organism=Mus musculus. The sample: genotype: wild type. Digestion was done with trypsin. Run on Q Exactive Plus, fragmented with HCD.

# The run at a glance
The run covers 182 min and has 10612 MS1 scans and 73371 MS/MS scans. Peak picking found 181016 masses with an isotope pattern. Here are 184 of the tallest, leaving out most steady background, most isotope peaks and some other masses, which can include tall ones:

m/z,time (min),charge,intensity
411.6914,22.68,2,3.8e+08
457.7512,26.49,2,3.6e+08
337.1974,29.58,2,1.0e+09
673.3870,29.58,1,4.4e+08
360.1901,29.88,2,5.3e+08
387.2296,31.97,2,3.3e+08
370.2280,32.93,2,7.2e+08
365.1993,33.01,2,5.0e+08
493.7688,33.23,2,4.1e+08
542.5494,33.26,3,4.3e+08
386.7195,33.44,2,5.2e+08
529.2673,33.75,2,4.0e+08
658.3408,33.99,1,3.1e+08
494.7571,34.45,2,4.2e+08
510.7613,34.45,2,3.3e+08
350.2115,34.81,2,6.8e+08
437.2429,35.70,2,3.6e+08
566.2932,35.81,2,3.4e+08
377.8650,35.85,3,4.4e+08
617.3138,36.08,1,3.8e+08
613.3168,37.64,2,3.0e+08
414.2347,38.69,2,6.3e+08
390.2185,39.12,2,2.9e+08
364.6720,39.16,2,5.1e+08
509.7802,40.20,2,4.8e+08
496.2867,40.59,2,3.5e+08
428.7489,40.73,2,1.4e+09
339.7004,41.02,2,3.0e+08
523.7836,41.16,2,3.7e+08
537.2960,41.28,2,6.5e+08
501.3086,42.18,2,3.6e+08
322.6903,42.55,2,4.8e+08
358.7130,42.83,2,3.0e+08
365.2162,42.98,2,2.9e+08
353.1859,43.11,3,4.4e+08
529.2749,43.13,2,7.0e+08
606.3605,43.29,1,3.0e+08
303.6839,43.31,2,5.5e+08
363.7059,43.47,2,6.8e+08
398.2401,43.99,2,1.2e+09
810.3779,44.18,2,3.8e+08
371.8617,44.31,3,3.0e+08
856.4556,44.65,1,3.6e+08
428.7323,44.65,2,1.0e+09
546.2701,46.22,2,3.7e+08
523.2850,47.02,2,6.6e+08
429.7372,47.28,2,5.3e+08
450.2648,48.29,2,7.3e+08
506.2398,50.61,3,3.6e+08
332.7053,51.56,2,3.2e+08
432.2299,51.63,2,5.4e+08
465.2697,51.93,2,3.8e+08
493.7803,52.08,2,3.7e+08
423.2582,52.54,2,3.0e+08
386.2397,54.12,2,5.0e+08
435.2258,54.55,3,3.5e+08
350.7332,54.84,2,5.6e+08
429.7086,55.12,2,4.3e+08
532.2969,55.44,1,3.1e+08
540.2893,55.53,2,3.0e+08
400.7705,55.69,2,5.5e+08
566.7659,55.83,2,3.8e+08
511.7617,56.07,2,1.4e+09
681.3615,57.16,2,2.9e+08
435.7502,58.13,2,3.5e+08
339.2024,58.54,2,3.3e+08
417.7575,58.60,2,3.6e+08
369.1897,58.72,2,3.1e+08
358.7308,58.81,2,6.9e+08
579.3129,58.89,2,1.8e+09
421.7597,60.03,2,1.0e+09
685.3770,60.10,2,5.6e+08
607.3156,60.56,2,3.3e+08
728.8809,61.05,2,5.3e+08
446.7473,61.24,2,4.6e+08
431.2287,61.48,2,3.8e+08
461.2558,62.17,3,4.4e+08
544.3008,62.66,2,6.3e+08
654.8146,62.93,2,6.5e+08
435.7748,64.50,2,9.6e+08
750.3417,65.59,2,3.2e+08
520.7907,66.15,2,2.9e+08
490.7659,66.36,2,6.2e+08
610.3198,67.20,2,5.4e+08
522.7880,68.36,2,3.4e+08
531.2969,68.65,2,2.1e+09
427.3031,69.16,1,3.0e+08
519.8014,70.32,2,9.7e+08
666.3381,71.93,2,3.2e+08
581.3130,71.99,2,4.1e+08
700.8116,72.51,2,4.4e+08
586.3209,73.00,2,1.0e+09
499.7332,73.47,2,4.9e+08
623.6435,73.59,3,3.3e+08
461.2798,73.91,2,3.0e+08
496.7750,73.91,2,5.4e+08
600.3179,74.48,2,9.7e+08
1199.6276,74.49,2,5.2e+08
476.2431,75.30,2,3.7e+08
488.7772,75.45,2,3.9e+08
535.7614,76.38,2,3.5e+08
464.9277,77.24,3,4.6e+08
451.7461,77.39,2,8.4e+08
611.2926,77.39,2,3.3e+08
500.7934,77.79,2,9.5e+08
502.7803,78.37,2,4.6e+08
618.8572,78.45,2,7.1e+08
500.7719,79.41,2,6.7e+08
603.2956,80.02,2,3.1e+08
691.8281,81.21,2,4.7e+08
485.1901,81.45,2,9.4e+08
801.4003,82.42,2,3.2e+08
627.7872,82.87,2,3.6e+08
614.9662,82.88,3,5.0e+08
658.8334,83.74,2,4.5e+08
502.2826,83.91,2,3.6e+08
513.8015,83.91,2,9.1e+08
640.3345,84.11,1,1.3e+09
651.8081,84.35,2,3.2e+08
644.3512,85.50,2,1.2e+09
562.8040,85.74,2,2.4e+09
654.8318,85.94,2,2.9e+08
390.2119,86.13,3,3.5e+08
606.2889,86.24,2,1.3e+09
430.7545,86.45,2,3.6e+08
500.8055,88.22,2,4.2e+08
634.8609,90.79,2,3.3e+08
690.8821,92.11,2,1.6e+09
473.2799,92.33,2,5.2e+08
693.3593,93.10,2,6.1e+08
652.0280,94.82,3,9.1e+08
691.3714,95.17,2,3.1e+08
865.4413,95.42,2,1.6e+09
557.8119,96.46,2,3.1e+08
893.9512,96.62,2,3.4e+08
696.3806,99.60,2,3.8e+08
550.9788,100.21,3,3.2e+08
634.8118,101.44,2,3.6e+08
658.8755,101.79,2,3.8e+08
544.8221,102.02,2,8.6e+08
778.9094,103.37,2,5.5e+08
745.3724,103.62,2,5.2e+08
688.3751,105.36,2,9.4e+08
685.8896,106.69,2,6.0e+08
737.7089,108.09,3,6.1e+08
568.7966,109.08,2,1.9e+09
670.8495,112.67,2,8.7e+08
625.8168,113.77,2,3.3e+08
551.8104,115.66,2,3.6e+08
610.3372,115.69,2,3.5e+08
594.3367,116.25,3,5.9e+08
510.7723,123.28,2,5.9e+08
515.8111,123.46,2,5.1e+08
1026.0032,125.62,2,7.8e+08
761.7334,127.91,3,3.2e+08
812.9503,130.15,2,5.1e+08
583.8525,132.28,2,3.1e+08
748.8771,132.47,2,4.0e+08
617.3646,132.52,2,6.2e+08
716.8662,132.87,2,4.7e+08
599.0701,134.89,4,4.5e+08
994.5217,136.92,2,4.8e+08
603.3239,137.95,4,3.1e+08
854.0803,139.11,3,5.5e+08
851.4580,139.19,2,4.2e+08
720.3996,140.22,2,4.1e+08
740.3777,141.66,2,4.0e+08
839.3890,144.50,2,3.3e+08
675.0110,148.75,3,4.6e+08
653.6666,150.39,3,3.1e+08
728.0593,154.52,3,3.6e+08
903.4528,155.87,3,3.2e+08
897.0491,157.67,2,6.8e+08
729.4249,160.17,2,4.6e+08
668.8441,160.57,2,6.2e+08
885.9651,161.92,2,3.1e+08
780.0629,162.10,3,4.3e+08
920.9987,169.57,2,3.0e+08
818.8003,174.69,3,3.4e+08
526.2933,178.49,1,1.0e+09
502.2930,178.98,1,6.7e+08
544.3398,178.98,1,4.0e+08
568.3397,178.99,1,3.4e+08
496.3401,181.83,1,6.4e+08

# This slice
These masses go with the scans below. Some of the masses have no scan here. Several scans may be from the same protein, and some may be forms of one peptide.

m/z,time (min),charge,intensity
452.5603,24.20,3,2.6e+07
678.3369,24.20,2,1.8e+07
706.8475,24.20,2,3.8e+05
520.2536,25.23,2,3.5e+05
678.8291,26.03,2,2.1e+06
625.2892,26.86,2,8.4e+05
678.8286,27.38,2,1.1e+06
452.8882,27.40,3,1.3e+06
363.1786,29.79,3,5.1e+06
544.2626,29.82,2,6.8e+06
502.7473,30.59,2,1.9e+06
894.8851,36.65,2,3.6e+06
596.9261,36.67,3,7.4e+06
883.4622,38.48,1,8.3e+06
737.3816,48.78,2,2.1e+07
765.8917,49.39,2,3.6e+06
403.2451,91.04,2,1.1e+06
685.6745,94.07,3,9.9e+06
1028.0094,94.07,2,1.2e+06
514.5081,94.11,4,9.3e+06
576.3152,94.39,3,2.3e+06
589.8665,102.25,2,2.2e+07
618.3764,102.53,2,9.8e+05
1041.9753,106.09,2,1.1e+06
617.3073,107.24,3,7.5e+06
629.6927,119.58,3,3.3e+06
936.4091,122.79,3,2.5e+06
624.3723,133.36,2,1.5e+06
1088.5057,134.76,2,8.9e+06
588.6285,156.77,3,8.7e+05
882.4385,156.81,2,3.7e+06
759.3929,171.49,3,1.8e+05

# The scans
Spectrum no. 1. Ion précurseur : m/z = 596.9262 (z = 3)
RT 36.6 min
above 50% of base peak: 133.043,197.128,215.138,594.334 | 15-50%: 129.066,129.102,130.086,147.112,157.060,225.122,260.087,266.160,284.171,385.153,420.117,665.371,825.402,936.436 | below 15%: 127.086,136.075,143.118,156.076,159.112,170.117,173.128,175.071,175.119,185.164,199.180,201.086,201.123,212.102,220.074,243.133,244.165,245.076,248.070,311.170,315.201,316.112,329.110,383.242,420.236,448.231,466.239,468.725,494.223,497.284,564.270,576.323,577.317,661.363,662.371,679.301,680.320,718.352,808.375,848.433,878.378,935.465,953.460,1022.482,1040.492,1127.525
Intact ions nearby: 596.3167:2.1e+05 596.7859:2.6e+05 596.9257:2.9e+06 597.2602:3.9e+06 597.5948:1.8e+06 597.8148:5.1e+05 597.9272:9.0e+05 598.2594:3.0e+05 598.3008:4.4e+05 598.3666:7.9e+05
Matched peaks: y1 +K 147.112, y2 +H 284.171, y3 +V 383.242, y4 +N 497.284, y5 +P 594.334, y6 +A 665.371, y7 +C[Carbamidomethyl] 825.402, y8 +Q 953.460, y9 +S 1040.492, y10 +S 1127.525, y10++ 564.270, b2 +EI 243.133, y1-H2O 129.102, y1-NH3 130.086, y2-H2O 266.160, y7-NH3 808.375, y8-NH3 936.436, y8-NH3++ 468.725, y9-H2O 1022.482, b2-H2O 225.122, b3-H2O 385.153, a2 215.138, int(SS-H2O) 157.060, int(SS) 175.071, int(PN) 212.102, int(C[Carbamidomethyl]S-CO) 220.074, int(C[Carbamidomethyl]S) 248.070, int(SGN[Deamidated]) 260.087, int(PNV) 311.170, int(C[Carbamidomethyl]SGN[Deamidated]) 420.117, int(PNVH) 448.231, C(cam) immonium 133.043
Interpretation: EIC[Carbamidomethyl]SGN[Deamidated]SSQC[Carbamidomethyl]APNVHK
Confidence: probable
Alternative assignments: EIC[Carbamidomethyl]SGNSSQC[Carbamidomethyl]APNVHK selected as M+1 (unlikely)

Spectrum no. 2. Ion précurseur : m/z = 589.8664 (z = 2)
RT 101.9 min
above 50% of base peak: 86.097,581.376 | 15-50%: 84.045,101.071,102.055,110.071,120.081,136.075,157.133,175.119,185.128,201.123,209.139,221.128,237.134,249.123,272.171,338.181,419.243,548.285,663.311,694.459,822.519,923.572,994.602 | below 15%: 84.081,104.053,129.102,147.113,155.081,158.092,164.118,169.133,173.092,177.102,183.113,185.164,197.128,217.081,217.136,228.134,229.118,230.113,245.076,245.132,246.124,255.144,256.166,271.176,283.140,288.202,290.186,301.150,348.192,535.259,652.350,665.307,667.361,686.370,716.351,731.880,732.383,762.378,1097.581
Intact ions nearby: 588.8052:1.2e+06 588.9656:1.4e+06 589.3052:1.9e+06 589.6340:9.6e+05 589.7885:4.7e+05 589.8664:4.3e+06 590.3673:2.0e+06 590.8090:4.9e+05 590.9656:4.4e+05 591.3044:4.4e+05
Matched peaks: y1 +R 175.119, y2 +P 272.171, y5 +PVI 581.376, y6 +L 694.459, y7 +Q 822.519, y8 +T 923.572, y9 +A 994.602, b2 +AL 185.128, b3 +A 256.166, y1-NH3 158.092, y2-NH3 255.144, a2 157.133, int(ATQ-H2O) 283.140, int(ATQ) 301.150, Q-NH3 immonium 84.045, L/I immonium 86.097, Q immonium 101.071
Interpretation: ALATQLPVIPR
Confidence: confident

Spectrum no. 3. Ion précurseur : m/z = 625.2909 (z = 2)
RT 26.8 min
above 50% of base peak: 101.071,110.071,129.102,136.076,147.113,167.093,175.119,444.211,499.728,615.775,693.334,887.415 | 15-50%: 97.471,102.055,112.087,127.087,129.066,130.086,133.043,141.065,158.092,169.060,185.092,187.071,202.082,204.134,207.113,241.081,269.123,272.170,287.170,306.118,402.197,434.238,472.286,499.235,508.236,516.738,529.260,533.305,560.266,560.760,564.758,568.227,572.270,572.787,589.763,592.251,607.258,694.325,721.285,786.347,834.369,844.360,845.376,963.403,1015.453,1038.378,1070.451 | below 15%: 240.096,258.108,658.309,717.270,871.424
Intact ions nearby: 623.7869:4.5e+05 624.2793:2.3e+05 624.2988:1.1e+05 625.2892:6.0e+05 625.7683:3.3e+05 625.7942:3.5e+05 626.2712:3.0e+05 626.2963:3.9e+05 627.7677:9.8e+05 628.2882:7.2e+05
Matched peaks: no assignments
Interpretation: no peptide assigned

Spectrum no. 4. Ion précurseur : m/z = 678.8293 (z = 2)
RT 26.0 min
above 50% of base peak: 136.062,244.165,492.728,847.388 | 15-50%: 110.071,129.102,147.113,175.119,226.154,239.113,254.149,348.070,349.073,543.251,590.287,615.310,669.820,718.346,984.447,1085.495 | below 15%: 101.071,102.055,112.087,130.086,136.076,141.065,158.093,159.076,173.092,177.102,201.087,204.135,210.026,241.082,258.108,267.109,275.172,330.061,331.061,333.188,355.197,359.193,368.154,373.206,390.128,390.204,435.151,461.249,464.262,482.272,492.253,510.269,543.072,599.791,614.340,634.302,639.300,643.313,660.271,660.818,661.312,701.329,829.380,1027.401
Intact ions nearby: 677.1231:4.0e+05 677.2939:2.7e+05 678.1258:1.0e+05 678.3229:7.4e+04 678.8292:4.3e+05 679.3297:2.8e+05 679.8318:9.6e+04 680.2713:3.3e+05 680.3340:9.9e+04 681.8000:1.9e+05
Matched peaks: y1 +R 175.119, y3 +SA 333.188, y4 +Q 461.249, y5 +Q[Deamidated] 590.287, y6 +Q 718.346, y7 +E 847.388, y8 +H 984.447, y8++ 492.728, y9 +T 1085.495, y9++ 543.251, y10++ +L 599.791, y11++ +S 643.313, b2 +AS 159.076, b4 +LT 373.206, b5 +H 510.269, y1-NH3 158.093, y7-H2O 829.380, y11-H2O++ 634.302, b2-H2O 141.065, b3-H2O 254.149, b4-H2O 355.197, b5-H2O 492.253, a3 244.165, a5 482.272, parent-H2O++ 669.820, int(TH) 239.113, int(EQ) 258.108, int(HE) 267.109, int(THE) 368.154, Q immonium 101.071, E immonium 102.055, H immonium 110.071, R-NH3 immonium 112.087
Interpretation: ASLTHEQQ[Deamidated]QSAR
Confidence: likely
Alternative assignments: ASLTHEQQQ[Deamidated]SAR (unlikely)

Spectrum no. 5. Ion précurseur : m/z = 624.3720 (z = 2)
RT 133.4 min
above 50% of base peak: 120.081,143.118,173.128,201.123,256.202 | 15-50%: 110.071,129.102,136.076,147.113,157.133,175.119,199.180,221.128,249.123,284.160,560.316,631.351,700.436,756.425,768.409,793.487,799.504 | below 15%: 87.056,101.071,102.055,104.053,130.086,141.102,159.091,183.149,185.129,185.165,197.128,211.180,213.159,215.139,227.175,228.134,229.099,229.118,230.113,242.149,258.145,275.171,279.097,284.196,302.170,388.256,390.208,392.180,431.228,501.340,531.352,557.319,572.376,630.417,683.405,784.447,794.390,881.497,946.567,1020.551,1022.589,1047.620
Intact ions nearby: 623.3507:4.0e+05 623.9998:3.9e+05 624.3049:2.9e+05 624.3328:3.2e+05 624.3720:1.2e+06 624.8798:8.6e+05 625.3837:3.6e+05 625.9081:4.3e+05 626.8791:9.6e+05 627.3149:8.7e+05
Matched peaks: y1 +K 147.113, y2 +Q 275.171, y3 +I 388.256, y4 +L 501.340, y5 +A 572.376, y6 +Q 700.436, y7 +V 799.504, y8 +F 946.567, y9 +T 1047.620, b2 +SL 201.123, b3 +T 302.170, y1-H2O 129.102, y1-NH3 130.086, y2-NH3 258.145, y6-NH3 683.405, b3-H2O 284.160, b4-H2O 431.228, a2 173.128, Q immonium 101.071, F immonium 120.081
Interpretation: SLTFVQALIQK
Confidence: confident

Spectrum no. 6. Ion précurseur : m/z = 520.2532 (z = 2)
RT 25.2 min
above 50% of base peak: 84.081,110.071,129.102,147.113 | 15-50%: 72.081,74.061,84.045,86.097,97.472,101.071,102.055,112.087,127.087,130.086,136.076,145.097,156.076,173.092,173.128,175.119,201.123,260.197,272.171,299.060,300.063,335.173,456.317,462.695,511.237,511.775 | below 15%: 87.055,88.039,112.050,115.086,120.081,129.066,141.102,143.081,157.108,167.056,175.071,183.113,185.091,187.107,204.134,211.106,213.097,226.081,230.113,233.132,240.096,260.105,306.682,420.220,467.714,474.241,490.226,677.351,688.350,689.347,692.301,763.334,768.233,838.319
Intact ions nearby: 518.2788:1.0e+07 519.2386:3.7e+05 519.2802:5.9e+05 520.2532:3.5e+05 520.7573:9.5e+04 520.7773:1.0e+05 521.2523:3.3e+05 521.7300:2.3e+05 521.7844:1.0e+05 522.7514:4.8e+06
Matched peaks: y1 +R 175.119, y4 +ASS 420.220, y7 +GSI 677.351, b2 +SS 175.071, y1-H2O 157.108, T immonium 74.061, L/I immonium 86.097, R-NH3 immonium 112.087
Interpretation: SSSTGSIASSR
Confidence: possible

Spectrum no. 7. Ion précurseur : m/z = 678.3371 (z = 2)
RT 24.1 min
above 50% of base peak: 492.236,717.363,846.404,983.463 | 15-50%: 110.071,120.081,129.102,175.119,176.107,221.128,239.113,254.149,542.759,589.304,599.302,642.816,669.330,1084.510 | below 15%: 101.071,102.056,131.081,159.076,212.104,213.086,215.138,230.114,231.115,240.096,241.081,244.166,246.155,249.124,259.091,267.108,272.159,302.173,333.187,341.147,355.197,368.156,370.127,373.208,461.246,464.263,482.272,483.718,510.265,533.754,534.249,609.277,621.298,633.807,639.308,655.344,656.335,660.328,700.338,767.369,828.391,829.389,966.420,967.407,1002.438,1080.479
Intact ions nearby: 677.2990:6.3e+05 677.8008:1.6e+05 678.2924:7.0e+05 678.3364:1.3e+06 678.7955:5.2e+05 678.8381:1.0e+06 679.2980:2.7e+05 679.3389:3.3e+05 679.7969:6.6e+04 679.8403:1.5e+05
Matched peaks: y1 +R 175.119, y2 +A 246.155, y3 +S 333.187, y4 +Q 461.246, y5 +Q 589.304, y6 +Q 717.363, y7 +E 846.404, y8 +H 983.463, y8++ 492.236, y9 +T 1084.510, y9++ 542.759, y10++ +L 599.302, y11++ +S 642.816, b2 +AS 159.076, b3 +L 272.159, b4 +T 373.208, b5 +H 510.265, b6 +E 639.308, b7 +Q 767.369, y6-NH3 700.338, y7-H2O 828.391, y8-NH3++ 483.718, y9-H2O++ 533.754, y9-NH3++ 534.249, y11-H2O++ 633.807, b3-H2O 254.149, b4-H2O 355.197, b6-H2O 621.298, a2 131.081, a3 244.166, a5 482.272, parent-H2O++ 669.330, int(LT) 215.138, int(TH) 239.113, int(HE) 267.108, int(SLT) 302.173, int(THE) 368.156, Q immonium 101.071, E immonium 102.056, H immonium 110.071
Interpretation: ASLTHEQQQSAR
Confidence: confident

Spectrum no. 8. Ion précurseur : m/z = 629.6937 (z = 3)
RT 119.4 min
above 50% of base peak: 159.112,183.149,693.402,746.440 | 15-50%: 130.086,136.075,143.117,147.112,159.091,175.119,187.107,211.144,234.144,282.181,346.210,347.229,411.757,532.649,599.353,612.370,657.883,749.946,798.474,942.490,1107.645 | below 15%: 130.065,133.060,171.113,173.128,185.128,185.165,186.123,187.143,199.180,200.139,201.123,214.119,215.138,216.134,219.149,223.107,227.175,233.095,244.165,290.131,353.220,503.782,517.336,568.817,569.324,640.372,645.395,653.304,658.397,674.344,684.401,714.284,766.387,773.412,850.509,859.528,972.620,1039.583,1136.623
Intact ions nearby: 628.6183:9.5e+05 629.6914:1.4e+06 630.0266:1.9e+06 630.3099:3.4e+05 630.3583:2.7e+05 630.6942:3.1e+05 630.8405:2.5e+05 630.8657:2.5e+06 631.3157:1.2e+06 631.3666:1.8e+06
Matched peaks: y1 +K 147.112, y4 +TLR 517.336, y7 +ATG 746.440, y8 +I 859.528, y9 +L 972.620, b2 +LP 211.144, b5 +ETK 569.324, y1-NH3 130.086, y3-NH3++ 200.139, y6-NH3 658.397, a2 183.149
Interpretation: LPETKGC[Carbamidomethyl]QLIATGTLRK selected as M+1
Confidence: likely

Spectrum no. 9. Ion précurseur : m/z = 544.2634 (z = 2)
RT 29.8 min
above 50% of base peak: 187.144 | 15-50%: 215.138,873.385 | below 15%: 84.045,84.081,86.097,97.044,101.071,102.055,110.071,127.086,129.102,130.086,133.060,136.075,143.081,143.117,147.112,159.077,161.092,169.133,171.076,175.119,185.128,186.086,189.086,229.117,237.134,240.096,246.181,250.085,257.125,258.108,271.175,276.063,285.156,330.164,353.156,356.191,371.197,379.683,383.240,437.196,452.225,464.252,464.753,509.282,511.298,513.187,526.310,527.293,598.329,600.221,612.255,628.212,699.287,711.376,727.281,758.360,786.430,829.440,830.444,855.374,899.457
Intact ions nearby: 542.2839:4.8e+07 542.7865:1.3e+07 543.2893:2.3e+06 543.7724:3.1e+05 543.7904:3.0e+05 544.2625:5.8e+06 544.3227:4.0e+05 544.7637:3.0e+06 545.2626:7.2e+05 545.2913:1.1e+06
Matched peaks: y1 +K 147.112, y2 +V 246.181, y3 +H 383.240, y5 +GA 511.298, y6 +S 598.329, y7 +C[Carbamidomethyl] 758.360, y7++ 379.683, y8 +N[Deamidated] 873.385, y8++ 437.196, b2 +TL 215.138, b3 +N[Deamidated] 330.164, y1-H2O 129.102, y1-NH3 130.086, y8-H2O 855.374, a2 187.144, int(LN[Deamidated]) 229.117, int(HV) 237.134, int(N[Deamidated]C[Carbamidomethyl]) 276.063, int(SGAH) 353.156, K-NH3 immonium 84.081, L/I immonium 86.097, H immonium 110.071
Interpretation: TLN[Deamidated]C[Carbamidomethyl]SGAHVK
Confidence: confident

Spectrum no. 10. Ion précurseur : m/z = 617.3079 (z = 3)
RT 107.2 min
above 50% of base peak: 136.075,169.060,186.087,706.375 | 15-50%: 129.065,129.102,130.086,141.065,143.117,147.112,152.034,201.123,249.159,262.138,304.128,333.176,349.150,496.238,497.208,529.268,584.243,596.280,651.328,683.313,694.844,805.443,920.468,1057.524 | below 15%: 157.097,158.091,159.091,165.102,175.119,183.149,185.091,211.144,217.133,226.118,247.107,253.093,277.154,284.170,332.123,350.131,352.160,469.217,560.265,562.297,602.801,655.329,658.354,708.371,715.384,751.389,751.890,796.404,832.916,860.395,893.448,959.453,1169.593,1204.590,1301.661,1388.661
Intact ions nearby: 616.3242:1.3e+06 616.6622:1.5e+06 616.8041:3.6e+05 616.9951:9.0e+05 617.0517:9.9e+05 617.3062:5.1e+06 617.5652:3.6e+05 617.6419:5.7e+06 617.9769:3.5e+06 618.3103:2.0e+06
Matched peaks: y1 +K 147.112, y2 +D 262.138, y3 +A 333.176, y4 +Y 496.238, y6 +PI 706.375, y7 +V 805.443, y8 +D 920.468, y9 +H 1057.524, y9++ 529.268, y10 +F 1204.590, y10++ 602.801, y11++ +P 651.328, y12++ +S 694.844, y13++ +I 751.389, y14++ +Y 832.916, b2 +GQ 186.087, b3 +Y 349.150, y1-H2O 129.102, y1-NH3 130.086, b2-NH3 169.060, b3-NH3 332.123, a2 158.091, int(SP-CO) 157.097, int(PI-CO) 183.149, int(SP) 185.091, int(IS) 201.123, int(PI) 211.144, int(YI-CO) 249.159, int(HD) 253.093, int(YI) 277.154, int(YAD) 350.131, int(HDV) 352.160, int(SPFH) 469.217, int(PFHDV) 596.280, Y immonium 136.075, y13++ iso1 751.890
Interpretation: GQYISPFHDVPIYADK
Confidence: confident

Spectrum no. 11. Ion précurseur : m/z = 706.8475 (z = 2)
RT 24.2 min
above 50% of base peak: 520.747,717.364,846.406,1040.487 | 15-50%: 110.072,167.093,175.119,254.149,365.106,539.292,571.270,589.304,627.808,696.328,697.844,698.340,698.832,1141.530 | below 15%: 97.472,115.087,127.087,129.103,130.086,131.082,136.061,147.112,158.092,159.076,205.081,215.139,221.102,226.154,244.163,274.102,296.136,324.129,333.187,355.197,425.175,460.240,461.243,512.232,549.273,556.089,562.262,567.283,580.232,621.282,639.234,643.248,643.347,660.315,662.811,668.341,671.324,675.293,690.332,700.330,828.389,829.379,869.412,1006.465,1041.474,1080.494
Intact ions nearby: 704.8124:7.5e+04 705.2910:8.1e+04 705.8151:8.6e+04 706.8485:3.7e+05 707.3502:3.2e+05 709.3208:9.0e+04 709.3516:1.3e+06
Against scan 7, this peptide measures about 57.02 Da heavier. Recurring here: that scan's b2, y1, y3, y4, y5, y6 and y7. Shifted by that mass, divided by the ion's charge: scan 7's b5 to 567.283, b6 to 696.328, y8 to 1040.487, y8++ to 520.747, y9 to 1141.530.
Matched peaks: y1 +R 175.119, y3 +SA 333.187, y4 +Q 461.243, y5 +Q 589.304, y6 +Q 717.364, y7 +E 846.406, y8 +H[Carbamidomethyl] 1040.487, y8++ 520.747, y9 +T 1141.530, y9++ 571.270, y10++ +L 627.808, y11++ +S 671.324, b2 +AS 159.076, b5 +LTH[Carbamidomethyl] 567.283, b6 +E 696.328, b9 +QQQ 1080.494, y1-NH3 158.092, y6-NH3 700.330, y7-H2O 828.389, y7-NH3 829.379, y8-NH3++ 512.232, y9-H2O++ 562.262, y11-NH3++ 662.811, b3-H2O 254.149, b4-H2O 355.197, b5-H2O 549.273, a2 131.082, a3 244.163, a5 539.292, parent-H2O++ 697.844, parent-NH3++ 698.340, int(LT) 215.139, int(TH[Carbamidomethyl]) 296.136, int(H[Carbamidomethyl]E) 324.129, int(TH[Carbamidomethyl]E) 425.175, H immonium 110.072
Interpretation: ASLTH[Carbamidomethyl]EQQQSAR
Confidence: probable

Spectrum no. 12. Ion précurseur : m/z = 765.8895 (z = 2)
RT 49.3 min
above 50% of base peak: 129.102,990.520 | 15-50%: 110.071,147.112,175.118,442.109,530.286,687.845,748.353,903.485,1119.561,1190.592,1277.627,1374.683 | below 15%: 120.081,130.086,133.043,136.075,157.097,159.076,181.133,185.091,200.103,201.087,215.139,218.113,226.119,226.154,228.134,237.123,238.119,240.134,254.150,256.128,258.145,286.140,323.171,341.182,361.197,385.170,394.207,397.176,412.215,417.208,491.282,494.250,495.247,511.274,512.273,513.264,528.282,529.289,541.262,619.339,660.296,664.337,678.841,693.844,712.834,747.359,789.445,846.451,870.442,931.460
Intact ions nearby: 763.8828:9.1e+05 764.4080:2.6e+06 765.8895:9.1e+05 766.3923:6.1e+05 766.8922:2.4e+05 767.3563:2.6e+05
Matched peaks: y1 +K 147.112, y5 491.282, y6 +Q 619.339, y8 +GL 789.445, y10 +GG 903.485, y11 +S 990.520, y12 +E 1119.561, y13 +A 1190.592, y14 +S 1277.627, y15 +P 1374.683, y15++ 687.845, b1 +[Carbamidomethyl]-V 157.097, b2 +P 254.150, b3 +S 341.182, b4 +A 412.215, b5 +E 541.262, y1-NH3 130.086, y15-H2O++ 678.841, b3-H2O 323.171, b4-H2O 394.207, a1 129.102, a2 226.154, a5 513.264, int(SA) 159.076, int(PS) 185.091, int(AE) 201.087, int(GGL) 228.134, int(PSA-H2O) 238.119, int(SAV-H2O) 240.134, int(PSA) 256.128, int(SAV) 258.145, int(PSAE) 385.170
Interpretation: [Carbamidomethyl]-VPSAESGGGLQSSAVK
Confidence: likely

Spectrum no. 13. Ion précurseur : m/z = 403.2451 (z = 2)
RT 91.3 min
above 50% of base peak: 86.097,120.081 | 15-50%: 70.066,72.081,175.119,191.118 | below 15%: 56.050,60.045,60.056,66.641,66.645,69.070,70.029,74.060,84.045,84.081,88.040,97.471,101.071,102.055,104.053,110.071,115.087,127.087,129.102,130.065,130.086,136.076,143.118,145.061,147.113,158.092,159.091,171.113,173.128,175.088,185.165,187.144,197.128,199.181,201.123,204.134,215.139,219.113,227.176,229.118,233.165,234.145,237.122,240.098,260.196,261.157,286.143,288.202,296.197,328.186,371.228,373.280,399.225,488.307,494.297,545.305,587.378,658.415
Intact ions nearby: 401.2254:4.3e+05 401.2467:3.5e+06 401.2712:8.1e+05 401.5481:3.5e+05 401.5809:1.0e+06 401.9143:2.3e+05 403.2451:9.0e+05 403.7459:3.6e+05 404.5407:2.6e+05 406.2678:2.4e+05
Matched peaks: y1 +K 147.113, y2 +I 260.196, y3 +I 373.280, y4 +D 488.307, y5 +V 587.378, y6 +A 658.415, b2 +FA 219.113, y1-H2O 129.102, y1-NH3 130.086, a2 191.118, int(AV-CO) 143.118, int(AV) 171.113, int(II-CO) 199.181, int(DI-CO) 201.123, int(II) 227.176, int(DI) 229.118, int(VDI) 328.186, int(AVDI) 399.225, V immonium 72.081, K-NH3 immonium 84.081, L/I immonium 86.097, D immonium 88.040, F immonium 120.081
Interpretation: FAVDIIK
Confidence: probable

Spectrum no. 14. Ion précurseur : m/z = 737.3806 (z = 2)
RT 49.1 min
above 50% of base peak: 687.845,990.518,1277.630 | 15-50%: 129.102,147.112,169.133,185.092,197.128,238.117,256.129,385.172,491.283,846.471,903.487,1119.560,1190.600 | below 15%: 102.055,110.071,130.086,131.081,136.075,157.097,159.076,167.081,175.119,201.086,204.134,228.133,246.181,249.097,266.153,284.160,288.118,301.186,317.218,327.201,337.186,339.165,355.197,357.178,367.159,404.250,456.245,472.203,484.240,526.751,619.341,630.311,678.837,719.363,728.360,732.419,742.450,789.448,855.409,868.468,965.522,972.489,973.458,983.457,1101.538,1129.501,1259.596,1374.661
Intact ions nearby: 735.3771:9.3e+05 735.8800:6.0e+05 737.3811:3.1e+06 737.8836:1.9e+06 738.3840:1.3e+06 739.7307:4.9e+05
Matched peaks: y1 +K 147.112, y2 +V 246.181, y3 +A 317.218, y4 +S 404.250, y5 +S 491.283, y6 +Q 619.341, y7 +L 732.419, y8 +G 789.448, y9 +G 846.471, y10 +G 903.487, y11 +S 990.518, y12 +E 1119.560, y13 +A 1190.600, y14 +S 1277.630, y15++ +P 687.845, b2 +VP 197.128, b3 +S 284.160, b4 +A 355.197, b5 +E 484.240, y1-H2O 129.102, y1-NH3 130.086, y14-H2O++ 630.311, y15-H2O++ 678.837, b3-H2O 266.153, b4-H2O 337.186, a2 169.133, a4 327.201, a5 456.245, int(SA-CO) 131.081, int(PS-CO) 157.097, int(SA) 159.076, int(PS-H2O) 167.081, int(PS) 185.092, int(AE) 201.086, int(GGL) 228.133, int(PSA-H2O) 238.117, int(PSA) 256.129, int(SAE) 288.118, int(PSAE) 385.172, int(PSAES) 472.203, E immonium 102.055
Interpretation: VPSAESGGGLQSSAVK
Confidence: confident

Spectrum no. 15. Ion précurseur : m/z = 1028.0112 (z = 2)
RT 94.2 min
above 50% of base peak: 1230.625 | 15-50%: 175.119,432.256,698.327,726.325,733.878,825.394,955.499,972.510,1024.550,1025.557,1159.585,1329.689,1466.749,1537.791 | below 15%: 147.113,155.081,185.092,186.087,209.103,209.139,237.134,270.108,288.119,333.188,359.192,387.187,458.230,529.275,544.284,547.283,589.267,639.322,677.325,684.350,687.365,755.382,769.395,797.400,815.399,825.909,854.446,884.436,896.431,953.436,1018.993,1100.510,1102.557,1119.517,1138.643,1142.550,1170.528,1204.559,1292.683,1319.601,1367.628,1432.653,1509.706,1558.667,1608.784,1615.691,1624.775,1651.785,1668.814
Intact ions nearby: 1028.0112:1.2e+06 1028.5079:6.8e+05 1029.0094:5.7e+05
Matched peaks: y1 +R 175.119, y3 +SA 333.188, y4 +V 432.256, y5 +D 547.283, y6 +H 684.350, y7 +A 755.382, y8 +V 854.446, y9 +T 955.499, y10 +F 1102.557, y11 +G 1159.585, y12 +A 1230.625, y13 +V 1329.689, y14 +H 1466.749, y14++ 733.878, y15 +A 1537.791, y15++ 769.395, y16 +M 1668.814, b3 +ATD 288.119, b4 +V 387.187, b6 +MA 589.267, b7 +H 726.325, b8 +V 825.394, b9 +A 896.431, b11 +GF 1100.510, y5-H2O 529.275, y11-NH3 1142.550, y16-NH3 1651.785, y16-H2O++ 825.909, b2-H2O 155.081, b3-H2O 270.108, b14-H2O++ 677.325, a4 359.192, a7 698.327, a8 797.400, parent-H2O++ 1018.993, int(AH) 209.103, int(HV-CO) 209.139, int(HV) 237.134
Interpretation: ATDVMAHVAGFTVAHDVSAR
Confidence: confident

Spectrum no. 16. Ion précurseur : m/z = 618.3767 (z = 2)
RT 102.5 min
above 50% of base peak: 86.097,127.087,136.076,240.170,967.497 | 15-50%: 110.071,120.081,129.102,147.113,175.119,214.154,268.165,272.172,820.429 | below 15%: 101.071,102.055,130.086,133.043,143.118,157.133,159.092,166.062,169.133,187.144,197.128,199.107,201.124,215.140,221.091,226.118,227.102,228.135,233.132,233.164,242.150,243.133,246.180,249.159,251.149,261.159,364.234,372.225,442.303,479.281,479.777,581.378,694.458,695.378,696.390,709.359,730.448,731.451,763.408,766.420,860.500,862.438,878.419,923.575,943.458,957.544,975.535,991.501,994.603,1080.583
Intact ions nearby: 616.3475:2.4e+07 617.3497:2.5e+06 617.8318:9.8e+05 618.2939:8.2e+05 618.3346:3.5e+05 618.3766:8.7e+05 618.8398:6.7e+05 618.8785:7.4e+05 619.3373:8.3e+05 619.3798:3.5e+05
Compared with scan 2, the neutral mass is about 57.02 Da heavier. Shared peaks include scan 2's y1, y2, y5, y6, y8 and y9. Shifted by that mass: scan 2's b2 to 242.150.
Matched peaks: y1 +R 175.119, y2 +P 272.172, y5 +PVI 581.378, y6 +L 694.458, y8 +TQ 923.575, y9 +A 994.603, b2 +[Carbamidomethyl]-AL 242.150, a1 101.071, a2 214.154, L/I immonium 86.097
Interpretation: [Carbamidomethyl]-ALATQLPVIPR
Confidence: likely

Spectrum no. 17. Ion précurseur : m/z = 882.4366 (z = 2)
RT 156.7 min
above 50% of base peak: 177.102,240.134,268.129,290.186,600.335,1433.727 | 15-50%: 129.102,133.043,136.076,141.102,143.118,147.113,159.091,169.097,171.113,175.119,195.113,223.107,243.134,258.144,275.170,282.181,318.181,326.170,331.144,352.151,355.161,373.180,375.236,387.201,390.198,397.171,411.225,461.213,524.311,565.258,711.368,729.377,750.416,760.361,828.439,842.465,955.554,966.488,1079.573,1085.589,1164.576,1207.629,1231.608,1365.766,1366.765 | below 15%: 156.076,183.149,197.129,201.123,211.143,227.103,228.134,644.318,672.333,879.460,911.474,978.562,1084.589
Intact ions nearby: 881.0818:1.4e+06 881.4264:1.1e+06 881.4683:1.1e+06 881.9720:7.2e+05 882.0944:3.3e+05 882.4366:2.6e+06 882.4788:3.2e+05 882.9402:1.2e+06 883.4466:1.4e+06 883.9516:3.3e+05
Matched peaks: y1 +R 175.119, y3 +SL 375.236, y6 +FLD 750.416, y7 +E 879.460, y8 +S 966.488, y9 +L 1079.573, y10 +Q 1207.629, y12 +PE 1433.727, b2 +AV 171.113, b3 +C[Carbamidomethyl] 331.144, a2 143.118, C(cam) immonium 133.043
Interpretation: AVC[Carbamidomethyl]PEQLSEFLDSLR
Confidence: confident

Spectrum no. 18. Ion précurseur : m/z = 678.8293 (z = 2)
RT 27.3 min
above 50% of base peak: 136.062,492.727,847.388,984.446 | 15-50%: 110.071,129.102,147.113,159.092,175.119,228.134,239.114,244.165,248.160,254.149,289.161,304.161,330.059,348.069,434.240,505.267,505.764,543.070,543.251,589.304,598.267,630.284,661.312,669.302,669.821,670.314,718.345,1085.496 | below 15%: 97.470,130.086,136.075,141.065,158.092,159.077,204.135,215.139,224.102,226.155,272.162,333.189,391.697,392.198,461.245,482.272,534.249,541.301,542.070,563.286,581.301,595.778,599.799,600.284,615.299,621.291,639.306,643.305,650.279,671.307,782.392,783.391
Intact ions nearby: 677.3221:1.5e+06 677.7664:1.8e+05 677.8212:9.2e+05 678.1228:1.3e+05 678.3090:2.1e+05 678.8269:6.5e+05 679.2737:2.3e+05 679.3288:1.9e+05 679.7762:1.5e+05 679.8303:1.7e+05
Compared with scan 7, the neutral mass is about 0.98 Da heavier. Shared peaks include that scan's b2, b3, b6, y1, y3, y4 and y5. Moved by the same mass, divided by the ion's charge: that scan's y6 to 718.345, y7 to 847.388, y8 to 984.446, y8++ to 492.727, y9 to 1085.496.
Matched peaks: y1 +R 175.119, y3 +SA 333.189, y4 +Q 461.245, y5 +Q 589.304, y6 +Q[Deamidated] 718.345, y7 +E 847.388, y8 +H 984.446, y8++ 492.727, y9 +T 1085.496, y9++ 543.251, y10++ +L 599.799, y11++ +S 643.305, b2 +AS 159.077, b3 +L 272.162, b6 +THE 639.306, y1-NH3 158.092, y9-H2O++ 534.249, b2-H2O 141.065, b3-H2O 254.149, b6-H2O 621.291, a3 244.165, parent-H2O++ 669.821, parent-NH3++ 670.314, int(LT) 215.139, int(TH) 239.114, H immonium 110.071
Interpretation: ASLTHEQ[Deamidated]QQSAR
Confidence: probable

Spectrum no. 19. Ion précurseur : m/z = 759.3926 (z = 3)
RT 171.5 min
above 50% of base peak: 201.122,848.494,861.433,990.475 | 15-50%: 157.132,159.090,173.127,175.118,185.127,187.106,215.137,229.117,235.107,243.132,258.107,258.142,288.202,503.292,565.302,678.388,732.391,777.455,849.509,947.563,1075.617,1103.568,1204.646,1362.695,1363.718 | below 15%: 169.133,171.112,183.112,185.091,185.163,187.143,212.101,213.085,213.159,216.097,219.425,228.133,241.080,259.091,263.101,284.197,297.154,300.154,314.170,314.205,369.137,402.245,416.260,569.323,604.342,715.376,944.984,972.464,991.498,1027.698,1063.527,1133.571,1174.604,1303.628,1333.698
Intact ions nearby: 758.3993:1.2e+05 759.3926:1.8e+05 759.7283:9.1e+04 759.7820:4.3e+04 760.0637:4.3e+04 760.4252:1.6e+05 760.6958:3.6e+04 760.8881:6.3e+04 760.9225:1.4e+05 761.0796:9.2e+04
Matched peaks: y1 +R 175.118, y2 +I 288.202, y3 +Q 416.260, y4 +S 503.292, y5 +T 604.342, y6 +Q 732.391, y7 +E 861.433, y8 +E 990.475, y9 +I 1103.568, y10 +A 1174.604, y11 +E 1303.628, b2 +SL 201.122, b3 +L 314.205, y6-NH3 715.376, y8-H2O 972.464, b2-H2O 183.112, b6-H2O 569.323, a2 173.127, int(SAV) 258.142, int(AVE) 300.154, int(EAI) 314.170
Interpretation: SLLSSVESAVEAIEEQTSQIR
Confidence: confident

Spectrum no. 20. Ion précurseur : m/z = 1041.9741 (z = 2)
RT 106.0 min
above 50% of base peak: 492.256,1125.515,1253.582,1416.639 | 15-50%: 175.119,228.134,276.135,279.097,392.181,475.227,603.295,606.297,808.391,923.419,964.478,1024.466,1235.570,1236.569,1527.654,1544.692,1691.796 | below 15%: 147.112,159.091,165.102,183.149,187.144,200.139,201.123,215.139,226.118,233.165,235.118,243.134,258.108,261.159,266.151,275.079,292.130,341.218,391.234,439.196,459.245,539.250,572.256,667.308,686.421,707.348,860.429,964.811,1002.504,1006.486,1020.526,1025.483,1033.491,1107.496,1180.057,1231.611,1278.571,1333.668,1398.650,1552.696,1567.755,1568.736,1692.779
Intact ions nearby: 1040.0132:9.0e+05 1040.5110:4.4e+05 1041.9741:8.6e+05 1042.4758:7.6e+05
Matched peaks: y1 +R 175.119, y4 +PGY 492.256, y5 +N 606.297, y6 +T 707.348, y7 +T 808.391, y8 +N[Deamidated] 923.419, y9 +T 1024.466, y10 +T 1125.515, y11 +Q 1253.582, y12 +Y 1416.639, y13 +Q 1544.692, b2 +YD 279.097, b3 +I 392.181, b4 +F 539.250, b5 +Q 667.308, y4-NH3 475.227, y10-H2O 1107.496, y11-H2O 1235.570, int(IF-CO) 233.165, int(IF) 261.159, int(FQ) 276.135, int(QY) 292.130, int(FQY) 439.196, y11-H2O iso1 1236.569
Interpretation: YDIFQYQTTN[Deamidated]TTNPGYR
Confidence: confident

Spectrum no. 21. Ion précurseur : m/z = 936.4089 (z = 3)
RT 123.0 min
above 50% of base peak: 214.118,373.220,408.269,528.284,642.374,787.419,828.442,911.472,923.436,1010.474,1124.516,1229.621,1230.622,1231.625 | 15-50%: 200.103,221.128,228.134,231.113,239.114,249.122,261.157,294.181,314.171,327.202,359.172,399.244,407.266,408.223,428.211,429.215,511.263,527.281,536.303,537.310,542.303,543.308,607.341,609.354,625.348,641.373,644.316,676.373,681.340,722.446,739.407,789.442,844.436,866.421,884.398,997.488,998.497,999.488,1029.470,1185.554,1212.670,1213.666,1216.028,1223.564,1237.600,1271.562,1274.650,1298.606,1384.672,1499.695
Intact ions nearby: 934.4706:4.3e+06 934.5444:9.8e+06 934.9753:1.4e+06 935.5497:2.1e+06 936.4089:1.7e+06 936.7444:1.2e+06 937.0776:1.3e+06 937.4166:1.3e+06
Matched peaks: y2 +NK 261.157, y3 +F 408.223, y5 +C[Carbamidomethyl]L 681.340, y8 +GGA 866.421, y9 +G 923.436, y10 +S 1010.474, y11 +N 1124.516, y12 +L 1237.600, y13 +F 1384.672, y14 +D 1499.695, y21++ 1216.028, b2 +FT 249.122, b2-H2O 231.113, b3-H2O 359.172, a2 221.128
Interpretation: FTQC[Carbamidomethyl]NVEEYHDFLNSGGGAC[Carbamidomethyl]LFNK
Confidence: confident

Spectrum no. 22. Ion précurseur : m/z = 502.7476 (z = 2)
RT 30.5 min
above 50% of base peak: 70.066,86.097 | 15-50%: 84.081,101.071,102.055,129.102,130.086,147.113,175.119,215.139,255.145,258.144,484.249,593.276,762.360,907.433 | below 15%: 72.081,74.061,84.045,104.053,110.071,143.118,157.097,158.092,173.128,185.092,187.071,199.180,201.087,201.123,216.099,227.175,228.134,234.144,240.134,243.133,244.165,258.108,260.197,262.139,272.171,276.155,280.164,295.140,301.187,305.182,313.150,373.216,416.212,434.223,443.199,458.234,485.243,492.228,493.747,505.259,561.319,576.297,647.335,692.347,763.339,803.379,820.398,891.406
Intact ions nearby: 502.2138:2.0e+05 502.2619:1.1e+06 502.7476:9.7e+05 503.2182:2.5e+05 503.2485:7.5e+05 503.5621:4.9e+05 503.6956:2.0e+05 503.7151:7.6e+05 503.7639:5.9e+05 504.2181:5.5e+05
Matched peaks: y1 +K 147.113, y2 +S 234.144, y3 +A 305.182, y4 +E 434.223, y5 +A 505.259, y6 +A 576.297, y7 +A 647.335, y8 +D 762.360, y9 +E 891.406, b2 +LE 243.133, y1-H2O 129.102, y1-NH3 130.086, y4-H2O 416.212, a2 215.139, parent-H2O++ 493.747, int(DAA) 258.108, E-H2O immonium 84.045, K-NH3 immonium 84.081, L/I immonium 86.097, E immonium 102.055
Interpretation: LEDAAAEASK
Confidence: confident

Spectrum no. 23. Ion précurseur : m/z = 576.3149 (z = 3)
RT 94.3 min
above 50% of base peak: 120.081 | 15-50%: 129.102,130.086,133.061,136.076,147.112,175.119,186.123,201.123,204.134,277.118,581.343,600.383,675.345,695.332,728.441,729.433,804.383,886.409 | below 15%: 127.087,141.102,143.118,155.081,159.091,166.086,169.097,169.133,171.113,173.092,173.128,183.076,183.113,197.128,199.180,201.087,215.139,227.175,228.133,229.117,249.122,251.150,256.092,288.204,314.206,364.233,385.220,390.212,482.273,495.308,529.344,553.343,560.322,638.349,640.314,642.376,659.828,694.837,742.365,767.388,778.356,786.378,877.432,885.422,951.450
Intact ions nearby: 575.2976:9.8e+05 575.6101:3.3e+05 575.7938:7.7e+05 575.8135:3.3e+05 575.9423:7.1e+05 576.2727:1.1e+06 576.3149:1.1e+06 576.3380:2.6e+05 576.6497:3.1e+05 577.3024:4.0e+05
Matched peaks: y1 +R 175.119, y2 +L 288.204, y4 +QI 529.344, y5 +A 600.383, y6 +Q[Deamidated] 729.433, b3 +RVE 385.220, b4 +P 482.273, b5 +V 581.343, b8 +C[Carbamidomethyl]SG 885.422, b2-NH3++ 120.081
Interpretation: RVEPVC[Carbamidomethyl]SGLQ[Deamidated]AQILR
Confidence: likely
Alternative assignments: RVEPVC[Carbamidomethyl]SGLQAQILR selected as M+1 (unlikely)

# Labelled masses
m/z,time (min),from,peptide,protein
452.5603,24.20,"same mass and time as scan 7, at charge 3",ASLTHEQQQSAR,Chchd6
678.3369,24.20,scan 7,ASLTHEQQQSAR,Chchd6
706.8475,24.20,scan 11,ASLTH[Carbamidomethyl]EQQQSAR,Chchd6
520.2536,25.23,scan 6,SSSTGSIASSR (only a guess),"Adam22, if the peptide is right"
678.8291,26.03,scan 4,ASLTHEQQ[Deamidated]QSAR (site uncertain),Chchd6
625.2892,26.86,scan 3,unlabelled,-
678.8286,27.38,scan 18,ASLTHEQ[Deamidated]QQSAR,Chchd6
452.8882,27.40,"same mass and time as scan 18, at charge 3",ASLTHEQ[Deamidated]QQSAR,Chchd6
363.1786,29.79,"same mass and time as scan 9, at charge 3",TLN[Deamidated]C[Carbamidomethyl]SGAHVK,Adam22
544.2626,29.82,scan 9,TLN[Deamidated]C[Carbamidomethyl]SGAHVK,Adam22
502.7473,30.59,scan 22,LEDAAAEASK,Cdc42bpb
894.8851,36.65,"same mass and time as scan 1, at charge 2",EIC[Carbamidomethyl]SGN[Deamidated]SSQC[Carbamidomethyl]APNVHK,Adam22
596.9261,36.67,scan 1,EIC[Carbamidomethyl]SGN[Deamidated]SSQC[Carbamidomethyl]APNVHK,Adam22
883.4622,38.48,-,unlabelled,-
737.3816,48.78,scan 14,VPSAESGGGLQSSAVK,Chchd6
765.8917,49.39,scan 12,[Carbamidomethyl]-VPSAESGGGLQSSAVK (uncertain),"Chchd6, if the peptide is right"
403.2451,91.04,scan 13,FAVDIIK,Ppa1
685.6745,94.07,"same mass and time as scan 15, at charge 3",ATDVMAHVAGFTVAHDVSAR,Fahd2a
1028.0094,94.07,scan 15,ATDVMAHVAGFTVAHDVSAR,Fahd2a
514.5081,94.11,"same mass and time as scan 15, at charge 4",ATDVMAHVAGFTVAHDVSAR,Fahd2a
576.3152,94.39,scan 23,RVEPVC[Carbamidomethyl]SGLQ[Deamidated]AQILR (uncertain),Chchd6
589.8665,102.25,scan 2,ALATQLPVIPR,Fahd2a
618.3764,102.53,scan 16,[Carbamidomethyl]-ALATQLPVIPR (uncertain),"Fahd2a, if the peptide is right"
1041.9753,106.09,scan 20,YDIFQYQTTN[Deamidated]TTNPGYR,Grm7
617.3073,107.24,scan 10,GQYISPFHDVPIYADK,Ppa1
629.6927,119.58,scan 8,LPETKGC[Carbamidomethyl]QLIATGTLRK selected as M+1 (uncertain),"Cdc42bpb, if the peptide is right"
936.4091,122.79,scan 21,FTQC[Carbamidomethyl]NVEEYHDFLNSGGGAC[Carbamidomethyl]LFNK,Adam22
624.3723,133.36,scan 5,SLTFVQALIQK,Grm7
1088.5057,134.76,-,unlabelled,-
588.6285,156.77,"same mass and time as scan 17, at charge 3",AVC[Carbamidomethyl]PEQLSEFLDSLR,Necab2
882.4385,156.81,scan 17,AVC[Carbamidomethyl]PEQLSEFLDSLR,Necab2
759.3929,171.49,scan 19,SLLSSVESAVEAIEEQTSQIR,Necab2

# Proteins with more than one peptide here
- Scans 1, 9 and 21: 3 peptides of Disintegrin and metalloproteinase domain-containing protein 22 (Adam22, Q9R1V6). These scans cover residues 412-435, 512-527 and 630-639 of its 904 residues. Scan 6 may belong here too.
- Scans 2 and 15: 2 peptides of Oxaloacetate tautomerase Fahd2a, mitochondrial (Fahd2a, Q3TC72). These scans cover residues 83-93 and 175-194 of its 313 residues. Scan 16 may belong here too.
- Scans 4, 7, 11, 14, 18 and 23: 3 peptides of MICOS complex subunit Mic25 (Chchd6, Q91VN4). These scans cover residues 107-122, 163-174 and 230-244 of its 273 residues. Scan 12 may belong here too.
- Scans 5 and 20: 2 peptides of Metabotropic glutamate receptor 7 (Grm7, Q68ED2). These scans cover residues 119-129 and 477-493 of its 915 residues.
- Scans 10 and 13: 2 peptides of Inorganic pyrophosphatase (Ppa1, Q9D819). These scans cover residues 26-41 and 215-221 of its 289 residues.
- Scans 17 and 19: 2 peptides of N-terminal EF-hand calcium-binding protein 2 (Necab2, Q91ZP9). These scans cover residues 182-202 and 296-310 of its 389 residues.